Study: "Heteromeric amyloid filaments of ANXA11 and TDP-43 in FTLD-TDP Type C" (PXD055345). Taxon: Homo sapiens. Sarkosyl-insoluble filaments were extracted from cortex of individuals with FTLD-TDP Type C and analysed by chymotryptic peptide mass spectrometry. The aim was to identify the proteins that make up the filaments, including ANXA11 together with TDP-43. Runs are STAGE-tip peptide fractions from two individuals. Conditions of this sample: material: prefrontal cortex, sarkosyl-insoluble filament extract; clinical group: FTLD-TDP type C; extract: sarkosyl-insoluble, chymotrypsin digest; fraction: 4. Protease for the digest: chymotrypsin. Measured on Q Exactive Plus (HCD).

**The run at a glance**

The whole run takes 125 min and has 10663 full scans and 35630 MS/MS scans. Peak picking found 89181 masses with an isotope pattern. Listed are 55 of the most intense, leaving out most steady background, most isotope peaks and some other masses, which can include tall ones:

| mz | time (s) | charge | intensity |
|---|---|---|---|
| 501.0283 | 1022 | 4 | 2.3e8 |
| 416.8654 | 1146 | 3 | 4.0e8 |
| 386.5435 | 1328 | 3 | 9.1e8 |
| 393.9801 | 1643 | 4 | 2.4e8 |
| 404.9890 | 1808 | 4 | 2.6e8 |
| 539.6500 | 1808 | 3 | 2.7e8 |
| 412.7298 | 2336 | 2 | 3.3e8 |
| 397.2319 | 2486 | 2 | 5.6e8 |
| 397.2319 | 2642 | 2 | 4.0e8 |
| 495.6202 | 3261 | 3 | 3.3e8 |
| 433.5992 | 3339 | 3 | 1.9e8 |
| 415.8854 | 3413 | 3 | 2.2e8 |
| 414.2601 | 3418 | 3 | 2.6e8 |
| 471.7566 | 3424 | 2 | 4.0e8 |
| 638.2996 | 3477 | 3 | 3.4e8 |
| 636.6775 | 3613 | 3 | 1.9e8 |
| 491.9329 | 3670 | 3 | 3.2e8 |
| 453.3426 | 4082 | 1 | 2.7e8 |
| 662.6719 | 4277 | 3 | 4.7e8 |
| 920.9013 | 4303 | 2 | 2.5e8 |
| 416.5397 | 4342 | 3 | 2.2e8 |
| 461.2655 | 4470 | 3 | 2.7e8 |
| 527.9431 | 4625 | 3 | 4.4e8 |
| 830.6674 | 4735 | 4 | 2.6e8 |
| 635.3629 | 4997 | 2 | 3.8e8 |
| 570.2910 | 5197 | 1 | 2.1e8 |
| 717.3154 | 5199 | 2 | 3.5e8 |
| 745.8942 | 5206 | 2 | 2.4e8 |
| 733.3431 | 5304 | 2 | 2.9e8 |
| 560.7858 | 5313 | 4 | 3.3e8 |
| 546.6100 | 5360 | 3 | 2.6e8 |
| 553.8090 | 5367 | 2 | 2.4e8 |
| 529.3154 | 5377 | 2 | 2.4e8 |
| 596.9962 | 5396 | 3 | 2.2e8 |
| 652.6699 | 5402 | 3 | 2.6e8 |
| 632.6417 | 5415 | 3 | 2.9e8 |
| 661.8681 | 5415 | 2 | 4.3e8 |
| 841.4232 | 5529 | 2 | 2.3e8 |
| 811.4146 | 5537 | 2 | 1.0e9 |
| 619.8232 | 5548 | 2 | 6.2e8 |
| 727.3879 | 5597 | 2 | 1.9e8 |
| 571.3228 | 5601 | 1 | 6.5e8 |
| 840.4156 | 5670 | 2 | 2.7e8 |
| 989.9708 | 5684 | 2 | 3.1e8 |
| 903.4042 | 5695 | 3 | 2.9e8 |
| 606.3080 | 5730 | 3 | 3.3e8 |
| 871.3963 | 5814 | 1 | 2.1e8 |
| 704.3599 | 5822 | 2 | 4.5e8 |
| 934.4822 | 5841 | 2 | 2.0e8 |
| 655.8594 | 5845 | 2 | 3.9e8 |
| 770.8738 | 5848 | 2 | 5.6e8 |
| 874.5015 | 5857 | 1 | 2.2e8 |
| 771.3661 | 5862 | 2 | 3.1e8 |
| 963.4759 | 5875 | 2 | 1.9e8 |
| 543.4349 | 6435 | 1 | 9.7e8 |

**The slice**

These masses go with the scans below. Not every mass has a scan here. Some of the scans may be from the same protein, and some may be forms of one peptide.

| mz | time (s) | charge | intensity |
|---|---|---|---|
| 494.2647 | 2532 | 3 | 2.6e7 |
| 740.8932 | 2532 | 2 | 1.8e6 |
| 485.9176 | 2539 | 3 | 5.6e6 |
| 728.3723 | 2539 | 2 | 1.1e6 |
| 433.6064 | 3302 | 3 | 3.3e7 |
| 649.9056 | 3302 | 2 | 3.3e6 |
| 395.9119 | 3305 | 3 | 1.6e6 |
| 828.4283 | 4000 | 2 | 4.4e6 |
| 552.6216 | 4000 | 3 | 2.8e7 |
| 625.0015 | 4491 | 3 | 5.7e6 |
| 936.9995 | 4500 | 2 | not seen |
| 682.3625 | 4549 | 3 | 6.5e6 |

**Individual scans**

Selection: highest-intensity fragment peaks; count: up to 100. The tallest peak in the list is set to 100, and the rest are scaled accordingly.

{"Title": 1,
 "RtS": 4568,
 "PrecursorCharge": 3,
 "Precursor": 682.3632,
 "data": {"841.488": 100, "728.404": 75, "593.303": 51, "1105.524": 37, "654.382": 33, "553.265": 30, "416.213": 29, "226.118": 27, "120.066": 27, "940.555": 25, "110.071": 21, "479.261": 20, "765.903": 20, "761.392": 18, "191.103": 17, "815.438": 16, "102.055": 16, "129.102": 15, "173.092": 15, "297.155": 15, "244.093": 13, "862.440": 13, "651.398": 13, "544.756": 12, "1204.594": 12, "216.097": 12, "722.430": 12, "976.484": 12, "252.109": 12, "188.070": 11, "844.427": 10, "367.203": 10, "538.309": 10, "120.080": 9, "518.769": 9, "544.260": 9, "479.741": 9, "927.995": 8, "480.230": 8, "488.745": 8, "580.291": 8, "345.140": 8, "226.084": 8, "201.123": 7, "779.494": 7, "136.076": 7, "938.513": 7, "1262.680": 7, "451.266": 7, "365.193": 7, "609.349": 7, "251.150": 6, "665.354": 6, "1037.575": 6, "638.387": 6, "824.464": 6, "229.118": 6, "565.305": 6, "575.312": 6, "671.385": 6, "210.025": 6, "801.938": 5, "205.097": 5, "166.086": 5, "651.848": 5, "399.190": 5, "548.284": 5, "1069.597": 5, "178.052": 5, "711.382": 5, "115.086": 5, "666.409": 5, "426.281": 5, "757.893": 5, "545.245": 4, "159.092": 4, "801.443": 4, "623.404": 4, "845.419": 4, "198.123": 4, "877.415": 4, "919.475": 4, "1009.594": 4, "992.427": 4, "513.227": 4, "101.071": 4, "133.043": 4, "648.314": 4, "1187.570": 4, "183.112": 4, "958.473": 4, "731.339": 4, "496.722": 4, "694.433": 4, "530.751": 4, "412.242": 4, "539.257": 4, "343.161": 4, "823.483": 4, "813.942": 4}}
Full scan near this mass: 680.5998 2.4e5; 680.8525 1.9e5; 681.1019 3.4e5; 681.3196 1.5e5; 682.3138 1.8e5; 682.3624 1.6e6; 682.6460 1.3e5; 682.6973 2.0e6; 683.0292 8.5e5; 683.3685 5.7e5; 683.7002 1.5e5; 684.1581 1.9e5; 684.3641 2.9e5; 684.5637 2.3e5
Identified fragments: 841.488: y8, 728.404: y7, 593.303: b5, 1105.524: b10, 553.265: b10(2+), 416.213: y4, 226.118: int PQ, 120.066: y1, 940.555: y9, 110.071: immonium H, 479.261: b4, 765.903: b14(2+), 761.392: b7, 191.103: y2, 815.438: b15(2+), 102.055: y1-H2O, 173.092: y2-H2O, 297.155: b5(2+), 244.093: int NE, 862.440: b8, 544.756: b10-NH3(2+), 1204.594: b11, 216.097: int TN, 976.484: b9, 252.109: int HN, 844.427: b8-H2O, 544.260: b10-H2O(2+), 479.741: b9-H2O(2+), 927.995: b17(2+), 480.230: b9-NH3(2+), 488.745: b9(2+), 345.140: int TNE, 226.084: int NE-H2O, 201.123: a2, 451.266: a4, 365.193: int IHN, 251.150: int IH, 824.464: y8-NH3, 229.118: b2, 565.305: a5, 671.385: y6, 399.190: y4-NH3, 1069.597: y10, 711.382: y7-NH3, 426.281: int VIGR, 845.419: b8-NH3, 198.123: int PQ-CO, 919.475: b17-NH3(2+), 513.227: int PATNE, 101.071: immonium Q, 1187.570: b11-NH3, 958.473: b9-H2O, 412.242: y8-H2O(2+), 343.161: int NEV, 823.483: y8-H2O
Assignment: IDIHNPATNEVIGRVPQAT
Assignment confidence: 99%
Source protein: Methylmalonate-semialdehyde/malonate-semialdehyde dehydrogenase [acylating], mitochondrial (ALDH6A1, Q02252)

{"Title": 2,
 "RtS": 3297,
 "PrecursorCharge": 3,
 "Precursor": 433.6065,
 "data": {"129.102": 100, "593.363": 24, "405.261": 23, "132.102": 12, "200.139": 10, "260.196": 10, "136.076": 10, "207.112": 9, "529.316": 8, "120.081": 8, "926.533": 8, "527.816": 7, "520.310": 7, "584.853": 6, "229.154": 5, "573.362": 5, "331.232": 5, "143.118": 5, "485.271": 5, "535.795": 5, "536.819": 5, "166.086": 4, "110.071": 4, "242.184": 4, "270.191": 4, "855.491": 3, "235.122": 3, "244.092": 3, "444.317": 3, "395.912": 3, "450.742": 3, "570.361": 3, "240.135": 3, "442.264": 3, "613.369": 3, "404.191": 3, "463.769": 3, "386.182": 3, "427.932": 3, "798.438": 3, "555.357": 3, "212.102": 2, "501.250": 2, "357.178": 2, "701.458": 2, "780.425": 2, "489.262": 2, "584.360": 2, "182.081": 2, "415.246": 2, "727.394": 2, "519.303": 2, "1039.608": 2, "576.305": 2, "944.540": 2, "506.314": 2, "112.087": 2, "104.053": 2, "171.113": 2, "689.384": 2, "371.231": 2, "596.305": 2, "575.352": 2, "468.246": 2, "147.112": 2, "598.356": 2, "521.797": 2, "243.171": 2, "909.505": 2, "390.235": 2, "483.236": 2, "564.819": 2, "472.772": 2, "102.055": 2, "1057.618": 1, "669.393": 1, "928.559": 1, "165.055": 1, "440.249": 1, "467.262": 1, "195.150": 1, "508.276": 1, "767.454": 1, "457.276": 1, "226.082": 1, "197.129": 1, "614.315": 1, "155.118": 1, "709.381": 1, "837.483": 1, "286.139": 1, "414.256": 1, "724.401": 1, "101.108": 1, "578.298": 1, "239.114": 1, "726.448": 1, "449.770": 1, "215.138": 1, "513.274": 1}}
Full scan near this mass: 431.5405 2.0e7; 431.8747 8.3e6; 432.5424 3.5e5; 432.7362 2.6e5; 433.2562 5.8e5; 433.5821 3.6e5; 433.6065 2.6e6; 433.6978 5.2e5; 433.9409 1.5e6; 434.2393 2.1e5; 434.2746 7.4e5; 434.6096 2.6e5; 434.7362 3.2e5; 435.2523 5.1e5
Identified fragments: 593.363: y10(2+), 132.102: y1, 260.196: y2, 529.316: y9(2+), 520.310: b9(2+), 584.853: y10-NH3(2+), 573.362: y5, 331.232: y3, 485.271: b4, 242.184: b2, 855.491: b7, 444.317: y4, 395.912: y10(3+), 570.361: a5, 442.264: int KEIA, 427.932: precursor-NH3(3+), 555.357: y5-H2O, 357.178: int ENL, 701.458: y6, 584.360: b10(2+), 1039.608: b9, 371.231: b3, 575.352: b10-H2O(2+), 468.246: b4-NH3, 598.356: b5, 243.171: y2-NH3, 102.055: immonium E, 1057.618: y9, 467.262: b4-H2O, 457.276: a4, 837.483: b7-H2O, 101.108: immonium K, 726.448: b6
Assignment: IKENLKEIAKL
Assignment confidence: 99%
Source protein: Methylmalonate-semialdehyde/malonate-semialdehyde dehydrogenase [acylating], mitochondrial (ALDH6A1, Q02252)

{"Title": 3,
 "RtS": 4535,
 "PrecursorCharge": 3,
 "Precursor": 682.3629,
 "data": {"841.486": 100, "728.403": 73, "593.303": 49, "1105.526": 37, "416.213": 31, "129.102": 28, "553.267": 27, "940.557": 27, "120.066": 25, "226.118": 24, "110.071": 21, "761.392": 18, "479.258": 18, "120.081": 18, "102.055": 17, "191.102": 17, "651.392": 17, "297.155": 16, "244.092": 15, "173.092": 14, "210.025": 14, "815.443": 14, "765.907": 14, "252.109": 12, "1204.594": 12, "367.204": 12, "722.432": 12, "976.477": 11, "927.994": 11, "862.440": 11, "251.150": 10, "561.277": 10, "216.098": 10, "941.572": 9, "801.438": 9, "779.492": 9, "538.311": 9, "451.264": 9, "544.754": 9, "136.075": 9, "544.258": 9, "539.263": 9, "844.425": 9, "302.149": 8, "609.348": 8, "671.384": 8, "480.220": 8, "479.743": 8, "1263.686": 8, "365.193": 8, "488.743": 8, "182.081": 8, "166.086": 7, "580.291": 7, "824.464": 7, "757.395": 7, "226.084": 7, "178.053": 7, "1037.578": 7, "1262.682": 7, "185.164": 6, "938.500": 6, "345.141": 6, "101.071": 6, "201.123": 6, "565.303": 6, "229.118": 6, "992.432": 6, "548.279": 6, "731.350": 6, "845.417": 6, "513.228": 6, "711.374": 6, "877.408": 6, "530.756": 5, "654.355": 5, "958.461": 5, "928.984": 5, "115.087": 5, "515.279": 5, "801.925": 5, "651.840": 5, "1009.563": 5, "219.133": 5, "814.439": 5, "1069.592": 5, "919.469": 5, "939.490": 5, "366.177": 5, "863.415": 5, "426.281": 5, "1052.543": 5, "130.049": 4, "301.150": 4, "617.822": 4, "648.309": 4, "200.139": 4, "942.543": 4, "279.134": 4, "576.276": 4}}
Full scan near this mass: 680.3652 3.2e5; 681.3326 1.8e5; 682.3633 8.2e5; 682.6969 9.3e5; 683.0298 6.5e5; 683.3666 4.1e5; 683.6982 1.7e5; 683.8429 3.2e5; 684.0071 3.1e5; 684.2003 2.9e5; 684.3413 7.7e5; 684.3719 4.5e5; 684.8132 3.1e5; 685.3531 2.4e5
Same precursor as scan 1. Recurring here: scan 1's y1, y2, y4, y6, y7, y8, y9 and y10.
Identified fragments: 841.486: y8, 728.403: y7, 593.303: b5, 1105.526: b10, 416.213: y4, 553.267: b10(2+), 940.557: y9, 120.066: y1, 226.118: int PQ, 110.071: immonium H, 761.392: b7, 479.258: b4, 102.055: y1-H2O, 191.102: y2, 297.155: b5(2+), 244.092: int NE, 173.092: y2-H2O, 815.443: b15(2+), 765.907: b14(2+), 252.109: int HN, 1204.594: b11, 976.477: b9, 927.994: b17(2+), 862.440: b8, 251.150: int IH, 216.098: int TN, 451.264: a4, 544.754: b10-NH3(2+), 544.258: b10-H2O(2+), 844.425: b8-H2O, 671.384: y6, 480.220: int DIHN, 479.743: b9-H2O(2+), 365.193: int IHN, 488.743: b9(2+), 824.464: y8-NH3, 757.395: b14-NH3(2+), 226.084: int NE-H2O, 345.141: int TNE, 101.071: immonium Q, 201.123: a2, 229.118: b2, 845.417: b8-NH3, 513.228: int PATNE, 711.374: y7-NH3, 654.355: y6-NH3, 515.279: y5, 1069.592: y10, 366.177: int DIH, 426.281: int VIGR, 301.150: y3-H2O, 576.276: b5-NH3
Assignment: IDIHNPATNEVIGRVPQAT
Assignment confidence: 99%
Source protein: Methylmalonate-semialdehyde/malonate-semialdehyde dehydrogenase [acylating], mitochondrial (ALDH6A1, Q02252)

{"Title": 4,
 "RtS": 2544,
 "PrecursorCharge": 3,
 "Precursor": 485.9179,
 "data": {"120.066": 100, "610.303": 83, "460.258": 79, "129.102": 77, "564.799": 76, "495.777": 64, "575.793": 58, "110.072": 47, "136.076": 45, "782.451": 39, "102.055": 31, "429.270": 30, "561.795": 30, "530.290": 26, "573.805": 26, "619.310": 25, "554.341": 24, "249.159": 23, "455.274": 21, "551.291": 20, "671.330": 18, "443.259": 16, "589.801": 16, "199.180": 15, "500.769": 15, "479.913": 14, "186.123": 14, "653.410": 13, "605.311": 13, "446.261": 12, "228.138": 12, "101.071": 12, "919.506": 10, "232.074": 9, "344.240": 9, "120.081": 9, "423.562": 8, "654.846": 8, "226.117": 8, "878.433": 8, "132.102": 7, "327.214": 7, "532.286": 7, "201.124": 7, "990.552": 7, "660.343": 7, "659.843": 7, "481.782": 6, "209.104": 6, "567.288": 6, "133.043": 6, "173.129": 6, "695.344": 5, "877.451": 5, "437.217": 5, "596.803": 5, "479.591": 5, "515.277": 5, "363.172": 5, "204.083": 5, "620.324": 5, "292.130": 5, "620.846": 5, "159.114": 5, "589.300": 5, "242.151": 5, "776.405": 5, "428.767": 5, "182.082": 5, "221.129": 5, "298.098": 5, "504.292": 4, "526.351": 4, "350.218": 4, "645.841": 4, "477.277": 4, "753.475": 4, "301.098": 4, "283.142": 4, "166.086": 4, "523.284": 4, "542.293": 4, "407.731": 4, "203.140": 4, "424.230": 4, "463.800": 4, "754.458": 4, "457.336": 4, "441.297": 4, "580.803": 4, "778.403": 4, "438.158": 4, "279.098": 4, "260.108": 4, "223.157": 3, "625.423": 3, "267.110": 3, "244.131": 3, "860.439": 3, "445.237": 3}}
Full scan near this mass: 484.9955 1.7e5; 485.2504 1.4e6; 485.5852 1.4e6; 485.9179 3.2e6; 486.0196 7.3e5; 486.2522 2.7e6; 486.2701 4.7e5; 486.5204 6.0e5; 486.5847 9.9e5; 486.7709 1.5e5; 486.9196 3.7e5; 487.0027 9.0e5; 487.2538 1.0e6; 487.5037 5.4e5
Identified fragments: 120.066: y1, 610.303: b11-H2O(2+), 460.258: b8(2+), 495.777: b9(2+), 575.793: b10(2+), 110.072: immonium H, 782.451: b7, 102.055: y1-H2O, 619.310: b11(2+), 554.341: b5, 455.274: b4, 479.913: precursor-H2O(3+), 653.410: b6, 228.138: b4(2+), 101.071: immonium Q, 919.506: b8, 232.074: int AC[+57.0215], 327.214: b3, 201.124: y2-H2O, 990.552: b9, 660.343: b12-H2O(2+) isotope, 659.843: b12-H2O(2+), 209.104: int HA, 133.043: immonium C(cam), 437.217: int VEHA, 242.151: int LQ, 754.458: a7, 267.110: int EH
Assignment: RGLQVVEHAC[+57.0215]SVT
Assignment confidence: 99%
Source protein: Methylmalonate-semialdehyde/malonate-semialdehyde dehydrogenase [acylating], mitochondrial (ALDH6A1, Q02252)

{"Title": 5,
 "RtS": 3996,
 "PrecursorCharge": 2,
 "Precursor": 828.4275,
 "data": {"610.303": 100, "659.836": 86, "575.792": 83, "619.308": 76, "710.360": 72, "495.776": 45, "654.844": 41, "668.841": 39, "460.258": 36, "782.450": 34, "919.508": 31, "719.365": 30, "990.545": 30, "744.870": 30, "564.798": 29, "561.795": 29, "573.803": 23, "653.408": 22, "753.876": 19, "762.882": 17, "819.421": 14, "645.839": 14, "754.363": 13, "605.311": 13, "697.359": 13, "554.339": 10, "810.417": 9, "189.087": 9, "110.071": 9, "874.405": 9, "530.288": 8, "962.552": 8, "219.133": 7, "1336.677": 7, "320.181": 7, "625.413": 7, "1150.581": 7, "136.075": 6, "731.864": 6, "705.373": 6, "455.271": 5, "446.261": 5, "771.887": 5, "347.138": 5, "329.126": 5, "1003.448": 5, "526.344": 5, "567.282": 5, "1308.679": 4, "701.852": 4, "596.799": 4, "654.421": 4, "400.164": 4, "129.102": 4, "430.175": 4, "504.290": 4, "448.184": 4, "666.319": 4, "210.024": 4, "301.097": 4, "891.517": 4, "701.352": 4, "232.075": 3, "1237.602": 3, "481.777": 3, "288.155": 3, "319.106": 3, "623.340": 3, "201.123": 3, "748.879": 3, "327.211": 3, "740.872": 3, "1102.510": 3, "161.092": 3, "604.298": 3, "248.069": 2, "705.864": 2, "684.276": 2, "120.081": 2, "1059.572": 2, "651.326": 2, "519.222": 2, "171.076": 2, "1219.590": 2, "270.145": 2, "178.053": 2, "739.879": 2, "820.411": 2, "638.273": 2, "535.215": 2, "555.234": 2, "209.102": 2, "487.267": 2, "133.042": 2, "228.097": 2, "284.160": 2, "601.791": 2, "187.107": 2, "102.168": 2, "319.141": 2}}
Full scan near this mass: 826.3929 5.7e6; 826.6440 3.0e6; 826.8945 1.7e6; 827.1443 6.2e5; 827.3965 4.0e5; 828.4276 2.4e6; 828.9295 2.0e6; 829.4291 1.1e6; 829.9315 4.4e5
Against scan 4, the neutral mass is about 200.11 Da heavier. Recurring here: that scan's b6, b7, b8, b8(2+), b9, b9(2+), b10(2+) and b11(2+). Shifted by that mass: scan 4's y1 to 320.181 (y3 here).
Identified fragments: 610.303: b11-H2O(2+), 659.836: b12-H2O(2+), 575.792: b10(2+), 619.308: b11(2+), 710.360: b13-H2O(2+), 495.776: b9(2+), 668.841: b12(2+), 460.258: b8(2+), 782.450: b7, 919.508: b8, 719.365: b13(2+), 990.545: b9, 653.408: b6, 753.876: b14-H2O(2+), 762.882: b14(2+), 819.421: precursor-H2O(2+), 754.363: b14-NH3(2+), 554.339: b5, 189.087: int TS, 110.071: immonium H, 874.405: y8, 962.552: a9, 219.133: y2, 1336.677: b12, 320.181: y3, 625.413: a6, 1150.581: b10, 455.271: b4, 347.138: int C[+57.0215]SV, 329.126: int C[+57.0215]SV-H2O, 1003.448: y9, 526.344: a5, 567.282: b10-NH3(2+), 1308.679: a12, 448.184: int C[+57.0215]SVT, 301.097: int AC[+57.0215]S-H2O, 891.517: a8, 232.075: int AC[+57.0215], 1237.602: b11, 288.155: int SVT, 319.106: int AC[+57.0215]S, 201.123: y2-H2O, 327.211: b3, 1102.510: y10, 161.092: int TS-CO, 248.069: int C[+57.0215]S, 171.076: int TS-H2O, 1219.590: b11-H2O, 270.145: int SVT-H2O, 209.102: int HA, 487.267: b9-NH3(2+), 133.042: immonium C(cam), 187.107: int SV
Assignment: RGLQVVEHAC[+57.0215]SVTSL
Assignment confidence: 99%
Source protein: Methylmalonate-semialdehyde/malonate-semialdehyde dehydrogenase [acylating], mitochondrial (ALDH6A1, Q02252)

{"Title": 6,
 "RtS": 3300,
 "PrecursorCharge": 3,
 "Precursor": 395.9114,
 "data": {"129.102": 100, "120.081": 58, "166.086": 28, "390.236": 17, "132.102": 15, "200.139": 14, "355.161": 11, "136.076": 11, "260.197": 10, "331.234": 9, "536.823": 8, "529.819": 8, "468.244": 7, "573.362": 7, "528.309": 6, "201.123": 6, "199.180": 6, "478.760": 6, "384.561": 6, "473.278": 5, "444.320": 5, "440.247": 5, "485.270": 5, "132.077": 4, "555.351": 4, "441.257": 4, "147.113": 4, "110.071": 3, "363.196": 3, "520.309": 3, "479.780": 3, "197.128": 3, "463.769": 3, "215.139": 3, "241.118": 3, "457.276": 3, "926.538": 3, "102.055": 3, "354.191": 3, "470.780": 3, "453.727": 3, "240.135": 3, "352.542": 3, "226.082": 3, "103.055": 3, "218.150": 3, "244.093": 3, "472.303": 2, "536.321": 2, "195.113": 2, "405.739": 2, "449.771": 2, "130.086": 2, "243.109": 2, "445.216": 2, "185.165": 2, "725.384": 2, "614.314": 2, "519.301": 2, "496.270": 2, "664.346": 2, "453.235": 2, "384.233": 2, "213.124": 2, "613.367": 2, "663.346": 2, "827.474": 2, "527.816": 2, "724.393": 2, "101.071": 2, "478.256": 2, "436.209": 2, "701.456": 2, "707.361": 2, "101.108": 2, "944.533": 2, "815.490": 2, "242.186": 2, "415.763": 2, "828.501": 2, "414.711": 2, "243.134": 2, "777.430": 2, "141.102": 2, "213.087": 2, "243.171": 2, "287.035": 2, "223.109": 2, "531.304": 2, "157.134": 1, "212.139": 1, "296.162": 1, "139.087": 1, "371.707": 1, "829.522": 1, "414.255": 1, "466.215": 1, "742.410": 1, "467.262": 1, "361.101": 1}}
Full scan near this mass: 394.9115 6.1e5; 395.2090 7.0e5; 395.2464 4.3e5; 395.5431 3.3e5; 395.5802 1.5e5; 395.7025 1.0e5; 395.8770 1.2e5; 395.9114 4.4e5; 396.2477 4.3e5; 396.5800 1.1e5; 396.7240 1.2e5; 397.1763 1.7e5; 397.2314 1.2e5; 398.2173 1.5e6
Against scan 2, the neutral mass is about 113.09 Da lighter. Recurring here: scan 2's y1, y2, y3, y4, y5 and y6. Shifted by that mass, divided by the ion's charge: scan 2's b5 to 485.270 (b4 here), b6 to 613.367 (b5 here), b7 to 742.410 (b6 here), b9 to 926.538 (b8 here), b9(2+) to 463.769 (b8(2+) here).
Identified fragments: 390.236: precursor-NH3(3+), 132.102: y1, 355.161: b3-NH3, 260.197: y2, 331.234: y3, 468.244: b4-NH3, 573.362: y5, 444.320: y4, 485.270: b4, 555.351: y5-H2O, 363.196: b6-NH3(2+), 520.309: y9-H2O(2+), 463.769: b8(2+), 241.118: b2-NH3, 457.276: a4, 926.538: b8, 102.055: immonium E, 240.135: b2-H2O, 725.384: b6-NH3, 519.301: b9-NH3(2+), 613.367: b5, 527.816: b9(2+), 724.393: b6-H2O, 701.456: y6, 101.108: a1, 242.186: y2-H2O, 243.171: y2-NH3, 371.707: b6(2+), 742.410: b6, 467.262: b4-H2O
Assignment: KENLKEIAKL
Assignment confidence: 99%
Source protein: Methylmalonate-semialdehyde/malonate-semialdehyde dehydrogenase [acylating], mitochondrial (ALDH6A1, Q02252)

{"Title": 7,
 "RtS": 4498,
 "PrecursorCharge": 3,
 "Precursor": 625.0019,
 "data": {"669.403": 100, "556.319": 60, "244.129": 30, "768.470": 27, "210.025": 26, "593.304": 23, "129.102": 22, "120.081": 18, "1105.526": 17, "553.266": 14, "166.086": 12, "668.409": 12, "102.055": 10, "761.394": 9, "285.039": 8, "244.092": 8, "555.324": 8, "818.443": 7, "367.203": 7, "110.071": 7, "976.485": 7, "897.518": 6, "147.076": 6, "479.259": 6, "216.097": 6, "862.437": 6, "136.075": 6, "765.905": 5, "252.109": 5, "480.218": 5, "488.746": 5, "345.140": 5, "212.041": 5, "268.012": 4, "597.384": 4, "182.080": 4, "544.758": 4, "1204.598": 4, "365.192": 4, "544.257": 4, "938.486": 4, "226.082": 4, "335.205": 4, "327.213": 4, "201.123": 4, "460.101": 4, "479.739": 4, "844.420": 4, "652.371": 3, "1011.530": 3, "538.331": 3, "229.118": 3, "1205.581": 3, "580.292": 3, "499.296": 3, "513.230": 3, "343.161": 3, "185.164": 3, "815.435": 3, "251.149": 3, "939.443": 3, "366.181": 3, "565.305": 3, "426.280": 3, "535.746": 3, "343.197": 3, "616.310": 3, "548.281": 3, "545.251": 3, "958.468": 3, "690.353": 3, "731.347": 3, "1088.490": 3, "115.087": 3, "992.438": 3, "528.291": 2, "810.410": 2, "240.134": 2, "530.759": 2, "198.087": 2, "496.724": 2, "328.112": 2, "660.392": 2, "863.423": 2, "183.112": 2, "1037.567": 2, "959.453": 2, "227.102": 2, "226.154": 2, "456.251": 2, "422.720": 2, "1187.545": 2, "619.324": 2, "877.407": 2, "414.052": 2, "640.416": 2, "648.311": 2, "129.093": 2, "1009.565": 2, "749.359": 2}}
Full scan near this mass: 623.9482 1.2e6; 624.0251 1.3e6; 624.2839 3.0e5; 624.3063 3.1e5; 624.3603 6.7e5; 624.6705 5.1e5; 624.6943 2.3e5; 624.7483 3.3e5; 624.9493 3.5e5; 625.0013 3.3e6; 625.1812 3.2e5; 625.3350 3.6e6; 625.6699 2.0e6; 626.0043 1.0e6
Compared with scan 3, the neutral mass is about 172.08 Da lighter. The peaks in common include scan 3's b8, b9, b9(2+), b10, b10(2+), b11, b14(2+) and b15(2+). Shifted by that mass: that scan's y4 to 244.129 (y2 here), y5 to 343.197 (y3 here), y6 to 499.296 (y4 here), y7 to 556.319 (y5 here), y8 to 669.403 (y6 here).
Identified fragments: 669.403: y6, 556.319: y5, 244.129: y2, 768.470: y7, 593.304: b5, 1105.526: b10, 553.266: b10(2+), 102.055: immonium E, 761.394: b7, 244.092: int NE, 110.071: immonium H, 976.485: b9, 897.518: y8, 147.076: y1, 479.259: b4, 216.097: int TN, 862.437: b8, 765.905: b14(2+), 252.109: int HN, 480.218: int DIHN, 488.746: b9(2+), 345.140: int TNE, 544.758: b10-NH3(2+), 1204.598: b11, 365.192: int IHN, 544.257: b10-H2O(2+), 226.082: int NE-H2O, 335.205: y6(2+), 327.213: int IGR, 201.123: a2, 479.739: b9-H2O(2+), 652.371: y6-NH3, 229.118: b2, 499.296: y4, 513.230: int PATNE, 343.161: int NEV, 815.435: b15(2+), 251.149: int IH, 565.305: a5, 426.280: int VIGR, 343.197: y3, 958.468: b9-H2O, 690.353: b6, 1088.490: b10-NH3, 240.134: b4(2+), 198.087: int TN-H2O, 959.453: b9-NH3, 227.102: y2-NH3, 422.720: b8-H2O(2+), 619.324: precursor-NH3(3+)
Assignment: IDIHNPATNEVIGRVPQ
Assignment confidence: 99%
Source protein: Methylmalonate-semialdehyde/malonate-semialdehyde dehydrogenase [acylating], mitochondrial (ALDH6A1, Q02252)

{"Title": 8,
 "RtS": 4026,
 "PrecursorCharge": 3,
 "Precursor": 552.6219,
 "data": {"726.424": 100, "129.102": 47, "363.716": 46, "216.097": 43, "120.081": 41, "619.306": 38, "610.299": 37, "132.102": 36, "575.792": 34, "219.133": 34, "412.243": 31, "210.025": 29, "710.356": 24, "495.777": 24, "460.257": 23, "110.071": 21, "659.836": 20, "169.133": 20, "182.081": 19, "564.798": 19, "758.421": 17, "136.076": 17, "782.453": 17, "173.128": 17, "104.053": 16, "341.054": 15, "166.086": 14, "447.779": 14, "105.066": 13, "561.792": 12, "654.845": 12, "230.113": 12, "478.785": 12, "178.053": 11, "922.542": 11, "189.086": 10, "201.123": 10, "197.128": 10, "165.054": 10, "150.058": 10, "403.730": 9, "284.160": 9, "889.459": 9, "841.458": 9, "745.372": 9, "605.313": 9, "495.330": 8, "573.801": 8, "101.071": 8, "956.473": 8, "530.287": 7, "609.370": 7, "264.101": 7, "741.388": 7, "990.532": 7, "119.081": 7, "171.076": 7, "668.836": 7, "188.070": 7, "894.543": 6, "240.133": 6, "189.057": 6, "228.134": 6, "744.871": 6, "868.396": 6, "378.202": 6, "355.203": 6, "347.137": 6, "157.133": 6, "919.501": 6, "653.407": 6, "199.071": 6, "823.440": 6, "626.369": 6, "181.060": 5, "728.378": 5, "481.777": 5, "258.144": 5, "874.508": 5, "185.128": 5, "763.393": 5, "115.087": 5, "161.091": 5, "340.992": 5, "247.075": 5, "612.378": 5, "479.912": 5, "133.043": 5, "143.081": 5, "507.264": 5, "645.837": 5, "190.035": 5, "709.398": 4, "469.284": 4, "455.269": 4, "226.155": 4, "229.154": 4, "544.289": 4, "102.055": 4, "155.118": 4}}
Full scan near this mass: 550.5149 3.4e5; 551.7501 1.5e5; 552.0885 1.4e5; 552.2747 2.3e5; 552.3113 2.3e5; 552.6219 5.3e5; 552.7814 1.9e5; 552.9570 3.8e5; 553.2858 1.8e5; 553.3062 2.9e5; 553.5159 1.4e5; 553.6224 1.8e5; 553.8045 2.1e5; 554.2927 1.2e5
The same neutral mass as scan 5, in a different charge state. Recurring here: that scan's b8, b8(2+), b9, b9(2+), b10(2+), b11(2+), b12(2+) and y2.
Identified fragments: 619.306: b11(2+), 610.299: b11-H2O(2+), 132.102: y1, 575.792: b10(2+), 219.133: y2, 710.356: b13-H2O(2+), 495.777: b9(2+), 460.257: b8(2+), 110.071: immonium H, 659.836: b12-H2O(2+), 782.453: b7, 201.123: y2-H2O, 101.071: immonium Q, 990.532: b9, 668.836: b12(2+), 347.137: int C[+57.0215]SV, 919.501: b8, 653.407: b6, 133.043: immonium C(cam), 455.269: b4, 102.055: immonium E
Assignment: RGLQVVEHAC[+57.0215]SVTSL
Assignment confidence: 99%
Source protein: Methylmalonate-semialdehyde/malonate-semialdehyde dehydrogenase [acylating], mitochondrial (ALDH6A1, Q02252)
Probable co-eluting peptide: TQIRLNPVY (2+), giving 182.081: y1, 230.113: b2, 378.202: y3, 612.378: b5, 726.424: b6, 874.508: y7, 922.542: b8

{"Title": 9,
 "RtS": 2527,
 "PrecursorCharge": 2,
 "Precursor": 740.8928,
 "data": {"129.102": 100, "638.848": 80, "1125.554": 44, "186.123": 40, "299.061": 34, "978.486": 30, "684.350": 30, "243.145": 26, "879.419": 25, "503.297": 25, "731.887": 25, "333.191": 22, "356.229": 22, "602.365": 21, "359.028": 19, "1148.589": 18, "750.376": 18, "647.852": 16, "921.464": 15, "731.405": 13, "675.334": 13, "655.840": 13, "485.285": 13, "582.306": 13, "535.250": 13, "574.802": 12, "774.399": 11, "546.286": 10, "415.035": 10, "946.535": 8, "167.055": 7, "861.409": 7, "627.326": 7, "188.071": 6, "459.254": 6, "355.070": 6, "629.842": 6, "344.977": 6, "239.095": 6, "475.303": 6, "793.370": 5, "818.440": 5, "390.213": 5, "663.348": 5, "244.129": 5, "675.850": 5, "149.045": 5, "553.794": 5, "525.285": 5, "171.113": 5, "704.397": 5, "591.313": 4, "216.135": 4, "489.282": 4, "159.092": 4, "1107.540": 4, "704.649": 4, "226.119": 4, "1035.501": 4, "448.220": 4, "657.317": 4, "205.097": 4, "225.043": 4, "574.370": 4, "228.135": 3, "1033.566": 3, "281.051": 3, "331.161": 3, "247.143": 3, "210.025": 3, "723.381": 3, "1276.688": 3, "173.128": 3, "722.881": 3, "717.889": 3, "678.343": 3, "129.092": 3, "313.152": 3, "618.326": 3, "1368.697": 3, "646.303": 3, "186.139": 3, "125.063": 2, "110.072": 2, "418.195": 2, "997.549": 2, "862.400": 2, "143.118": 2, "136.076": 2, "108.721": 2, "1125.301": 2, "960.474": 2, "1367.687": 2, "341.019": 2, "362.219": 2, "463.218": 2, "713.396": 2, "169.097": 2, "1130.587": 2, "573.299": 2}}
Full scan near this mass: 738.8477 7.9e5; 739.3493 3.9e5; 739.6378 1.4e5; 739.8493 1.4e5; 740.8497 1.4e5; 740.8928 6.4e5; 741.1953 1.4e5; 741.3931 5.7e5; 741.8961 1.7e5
Identified fragments: 638.848: b12(2+), 1125.554: y9, 186.123: int GK, 978.486: y8, 684.350: y12(2+), 243.145: int GGK, 879.419: y7, 503.297: b5, 731.887: precursor-H2O(2+), 333.191: y2, 356.229: b4, 602.365: b6, 1148.589: b11, 750.376: y6, 731.405: b7, 655.840: y11(2+), 485.285: b5-H2O, 535.250: y4, 574.802: b11(2+), 946.535: b9, 861.409: y7-H2O, 627.326: y10(2+), 459.254: int KSDK, 629.842: b12-H2O(2+), 475.303: a5, 818.440: b8, 390.213: int GGKF, 663.348: y5, 244.129: int DK, 171.113: b2, 216.135: int SK, 159.092: immonium W, 1107.540: y9-H2O, 448.220: y3, 205.097: y1, 574.370: a6, 228.135: b3, 1033.566: b10, 331.161: int KSD, 247.143: int FV, 1276.688: b12, 313.152: int KSD-H2O, 618.326: y10-H2O(2+), 1368.697: y12 isotope, 418.195: int SKSD, 862.400: y7-NH3, 143.118: a2, 960.474: y8-H2O, 1367.687: y12, 463.218: int FVES, 713.396: b7-H2O, 1130.587: b11-H2O
Assignment: IGGKFVESKSDKW
Assignment confidence: 99%
Source protein: Methylmalonate-semialdehyde/malonate-semialdehyde dehydrogenase [acylating], mitochondrial (ALDH6A1, Q02252)

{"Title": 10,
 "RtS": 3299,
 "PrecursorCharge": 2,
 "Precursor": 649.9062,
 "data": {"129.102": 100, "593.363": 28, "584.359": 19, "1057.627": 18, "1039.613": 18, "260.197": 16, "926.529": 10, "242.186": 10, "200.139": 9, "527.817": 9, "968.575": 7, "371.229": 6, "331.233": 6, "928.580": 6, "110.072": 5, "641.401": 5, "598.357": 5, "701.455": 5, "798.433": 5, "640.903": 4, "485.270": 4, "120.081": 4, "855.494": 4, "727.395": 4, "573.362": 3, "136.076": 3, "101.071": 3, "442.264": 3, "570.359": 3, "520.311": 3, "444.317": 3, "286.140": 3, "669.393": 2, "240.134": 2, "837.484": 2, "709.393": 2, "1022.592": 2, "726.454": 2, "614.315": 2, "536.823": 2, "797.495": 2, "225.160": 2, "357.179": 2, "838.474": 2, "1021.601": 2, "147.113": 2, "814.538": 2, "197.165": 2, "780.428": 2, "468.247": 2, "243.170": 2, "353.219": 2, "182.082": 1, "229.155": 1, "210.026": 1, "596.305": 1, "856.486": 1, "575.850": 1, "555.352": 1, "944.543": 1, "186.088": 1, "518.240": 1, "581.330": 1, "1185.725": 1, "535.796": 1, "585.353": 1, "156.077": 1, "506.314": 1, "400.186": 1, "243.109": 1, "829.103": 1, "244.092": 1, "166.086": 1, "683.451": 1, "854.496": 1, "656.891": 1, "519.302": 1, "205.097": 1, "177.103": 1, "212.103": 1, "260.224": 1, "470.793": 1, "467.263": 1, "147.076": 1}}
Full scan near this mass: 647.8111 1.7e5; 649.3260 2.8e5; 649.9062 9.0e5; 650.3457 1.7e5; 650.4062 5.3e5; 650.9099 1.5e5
The same neutral mass as scan 2, in a different charge state and at about the same time. Shared peaks include scan 2's b10(2+), y2, y3, y4, y5, y6, y9 and y10(2+).
Identified fragments: 593.363: y10(2+), 584.359: b10(2+), 1057.627: y9, 1039.613: b9, 260.197: y2, 242.186: b2, 200.139: int AK, 968.575: b8, 371.229: b3, 331.233: y3, 928.580: y8, 641.401: precursor-H2O(2+) isotope, 598.357: b5, 701.455: y6, 640.903: precursor-H2O(2+), 485.270: b4, 855.494: b7, 573.362: y5, 442.264: int KEIA, 570.359: a5, 520.311: b9(2+), 444.317: y4, 837.484: b7-H2O, 1022.592: b9-NH3, 726.454: b6, 225.160: b2-NH3, 357.179: int ENL, 838.474: b7-NH3, 1021.601: b9-H2O, 814.538: y7, 468.247: b4-NH3, 243.170: y2-NH3, 353.219: b3-H2O, 575.850: b10-NH3(2+), 555.352: y5-H2O, 581.330: b5-NH3, 1185.725: y10, 244.092: int EN, 683.451: y6-H2O, 467.263: b4-H2O
Assignment: IKENLKEIAKL
Assignment confidence: 99%
Source protein: Methylmalonate-semialdehyde/malonate-semialdehyde dehydrogenase [acylating], mitochondrial (ALDH6A1, Q02252)

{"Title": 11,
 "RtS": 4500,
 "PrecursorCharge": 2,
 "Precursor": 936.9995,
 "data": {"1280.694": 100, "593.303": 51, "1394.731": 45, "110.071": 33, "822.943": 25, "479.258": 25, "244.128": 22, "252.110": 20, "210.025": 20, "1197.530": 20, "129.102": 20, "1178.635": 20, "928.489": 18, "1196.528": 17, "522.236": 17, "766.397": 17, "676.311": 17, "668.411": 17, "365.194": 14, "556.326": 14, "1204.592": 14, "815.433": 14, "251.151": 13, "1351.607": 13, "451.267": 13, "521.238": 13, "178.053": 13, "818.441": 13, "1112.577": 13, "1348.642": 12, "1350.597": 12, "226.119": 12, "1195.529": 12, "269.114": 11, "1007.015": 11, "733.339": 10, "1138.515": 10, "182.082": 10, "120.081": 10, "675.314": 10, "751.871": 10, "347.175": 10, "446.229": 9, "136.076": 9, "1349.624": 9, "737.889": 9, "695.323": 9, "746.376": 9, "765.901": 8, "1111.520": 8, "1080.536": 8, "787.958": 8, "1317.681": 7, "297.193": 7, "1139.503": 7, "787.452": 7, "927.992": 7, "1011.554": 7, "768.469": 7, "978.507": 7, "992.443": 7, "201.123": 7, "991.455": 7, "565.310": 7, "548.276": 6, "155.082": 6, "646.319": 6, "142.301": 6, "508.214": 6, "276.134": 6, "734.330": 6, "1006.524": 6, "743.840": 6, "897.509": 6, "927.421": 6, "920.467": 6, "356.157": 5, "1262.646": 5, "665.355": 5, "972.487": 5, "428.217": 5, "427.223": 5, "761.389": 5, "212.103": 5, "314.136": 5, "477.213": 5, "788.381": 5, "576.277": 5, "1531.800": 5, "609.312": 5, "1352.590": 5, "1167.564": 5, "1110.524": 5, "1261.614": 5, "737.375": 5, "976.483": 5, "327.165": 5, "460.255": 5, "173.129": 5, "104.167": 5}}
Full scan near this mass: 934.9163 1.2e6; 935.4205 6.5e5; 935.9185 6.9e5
The same neutral mass as scan 7, in a different charge state and at about the same time. The peaks in common include scan 7's b9, b11, b14(2+), b15(2+), y2, y5, y7 and y8.
Identified fragments: 1280.694: y12, 593.303: b5, 1394.731: y13, 110.071: immonium H, 822.943: y15(2+), 479.258: b4, 244.128: y2, 928.489: precursor-NH3(2+), 766.397: y14(2+), 365.194: int IHN, 556.326: y5, 1204.592: b11, 815.433: b15(2+), 451.267: a4, 226.119: y2-H2O, 765.901: b14(2+), 1317.681: b12, 927.992: precursor-H2O(2+), 1011.554: y9, 768.469: y7, 201.123: a2, 565.310: a5, 897.509: y8, 761.389: b7, 576.277: b5-NH3, 1531.800: y14, 976.483: b9
Assignment: IDIHNPATNEVIGRVPQ
Assignment confidence: 99%
Source protein: Methylmalonate-semialdehyde/malonate-semialdehyde dehydrogenase [acylating], mitochondrial (ALDH6A1, Q02252)

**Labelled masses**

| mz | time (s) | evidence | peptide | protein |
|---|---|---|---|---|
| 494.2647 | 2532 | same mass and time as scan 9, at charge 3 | IGGKFVESKSDKW | ALDH6A1 |
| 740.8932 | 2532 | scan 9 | IGGKFVESKSDKW | ALDH6A1 |
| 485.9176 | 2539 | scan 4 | RGLQVVEHAC[+57.0215]SVT | ALDH6A1 |
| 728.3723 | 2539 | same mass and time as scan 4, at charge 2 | RGLQVVEHAC[+57.0215]SVT | ALDH6A1 |
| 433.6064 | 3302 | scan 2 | IKENLKEIAKL | ALDH6A1 |
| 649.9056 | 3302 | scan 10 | IKENLKEIAKL | ALDH6A1 |
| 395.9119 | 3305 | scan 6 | KENLKEIAKL | ALDH6A1 |
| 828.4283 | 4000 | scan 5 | RGLQVVEHAC[+57.0215]SVTSL | ALDH6A1 |
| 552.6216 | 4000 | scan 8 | RGLQVVEHAC[+57.0215]SVTSL | ALDH6A1 |
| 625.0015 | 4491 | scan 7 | IDIHNPATNEVIGRVPQ | ALDH6A1 |
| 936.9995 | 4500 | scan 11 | IDIHNPATNEVIGRVPQ | ALDH6A1 |
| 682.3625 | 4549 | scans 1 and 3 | IDIHNPATNEVIGRVPQAT | ALDH6A1 |

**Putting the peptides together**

- Scans 1, 2, 3, 4, 5, 6, 7, 8, 9, 10 and 11: 7 peptides of Methylmalonate-semialdehyde/malonate-semialdehyde dehydrogenase [acylating], mitochondrial (ALDH6A1, Q02252). These scans cover residues 44-75, 112-122 and 140-154 of its 535 residues.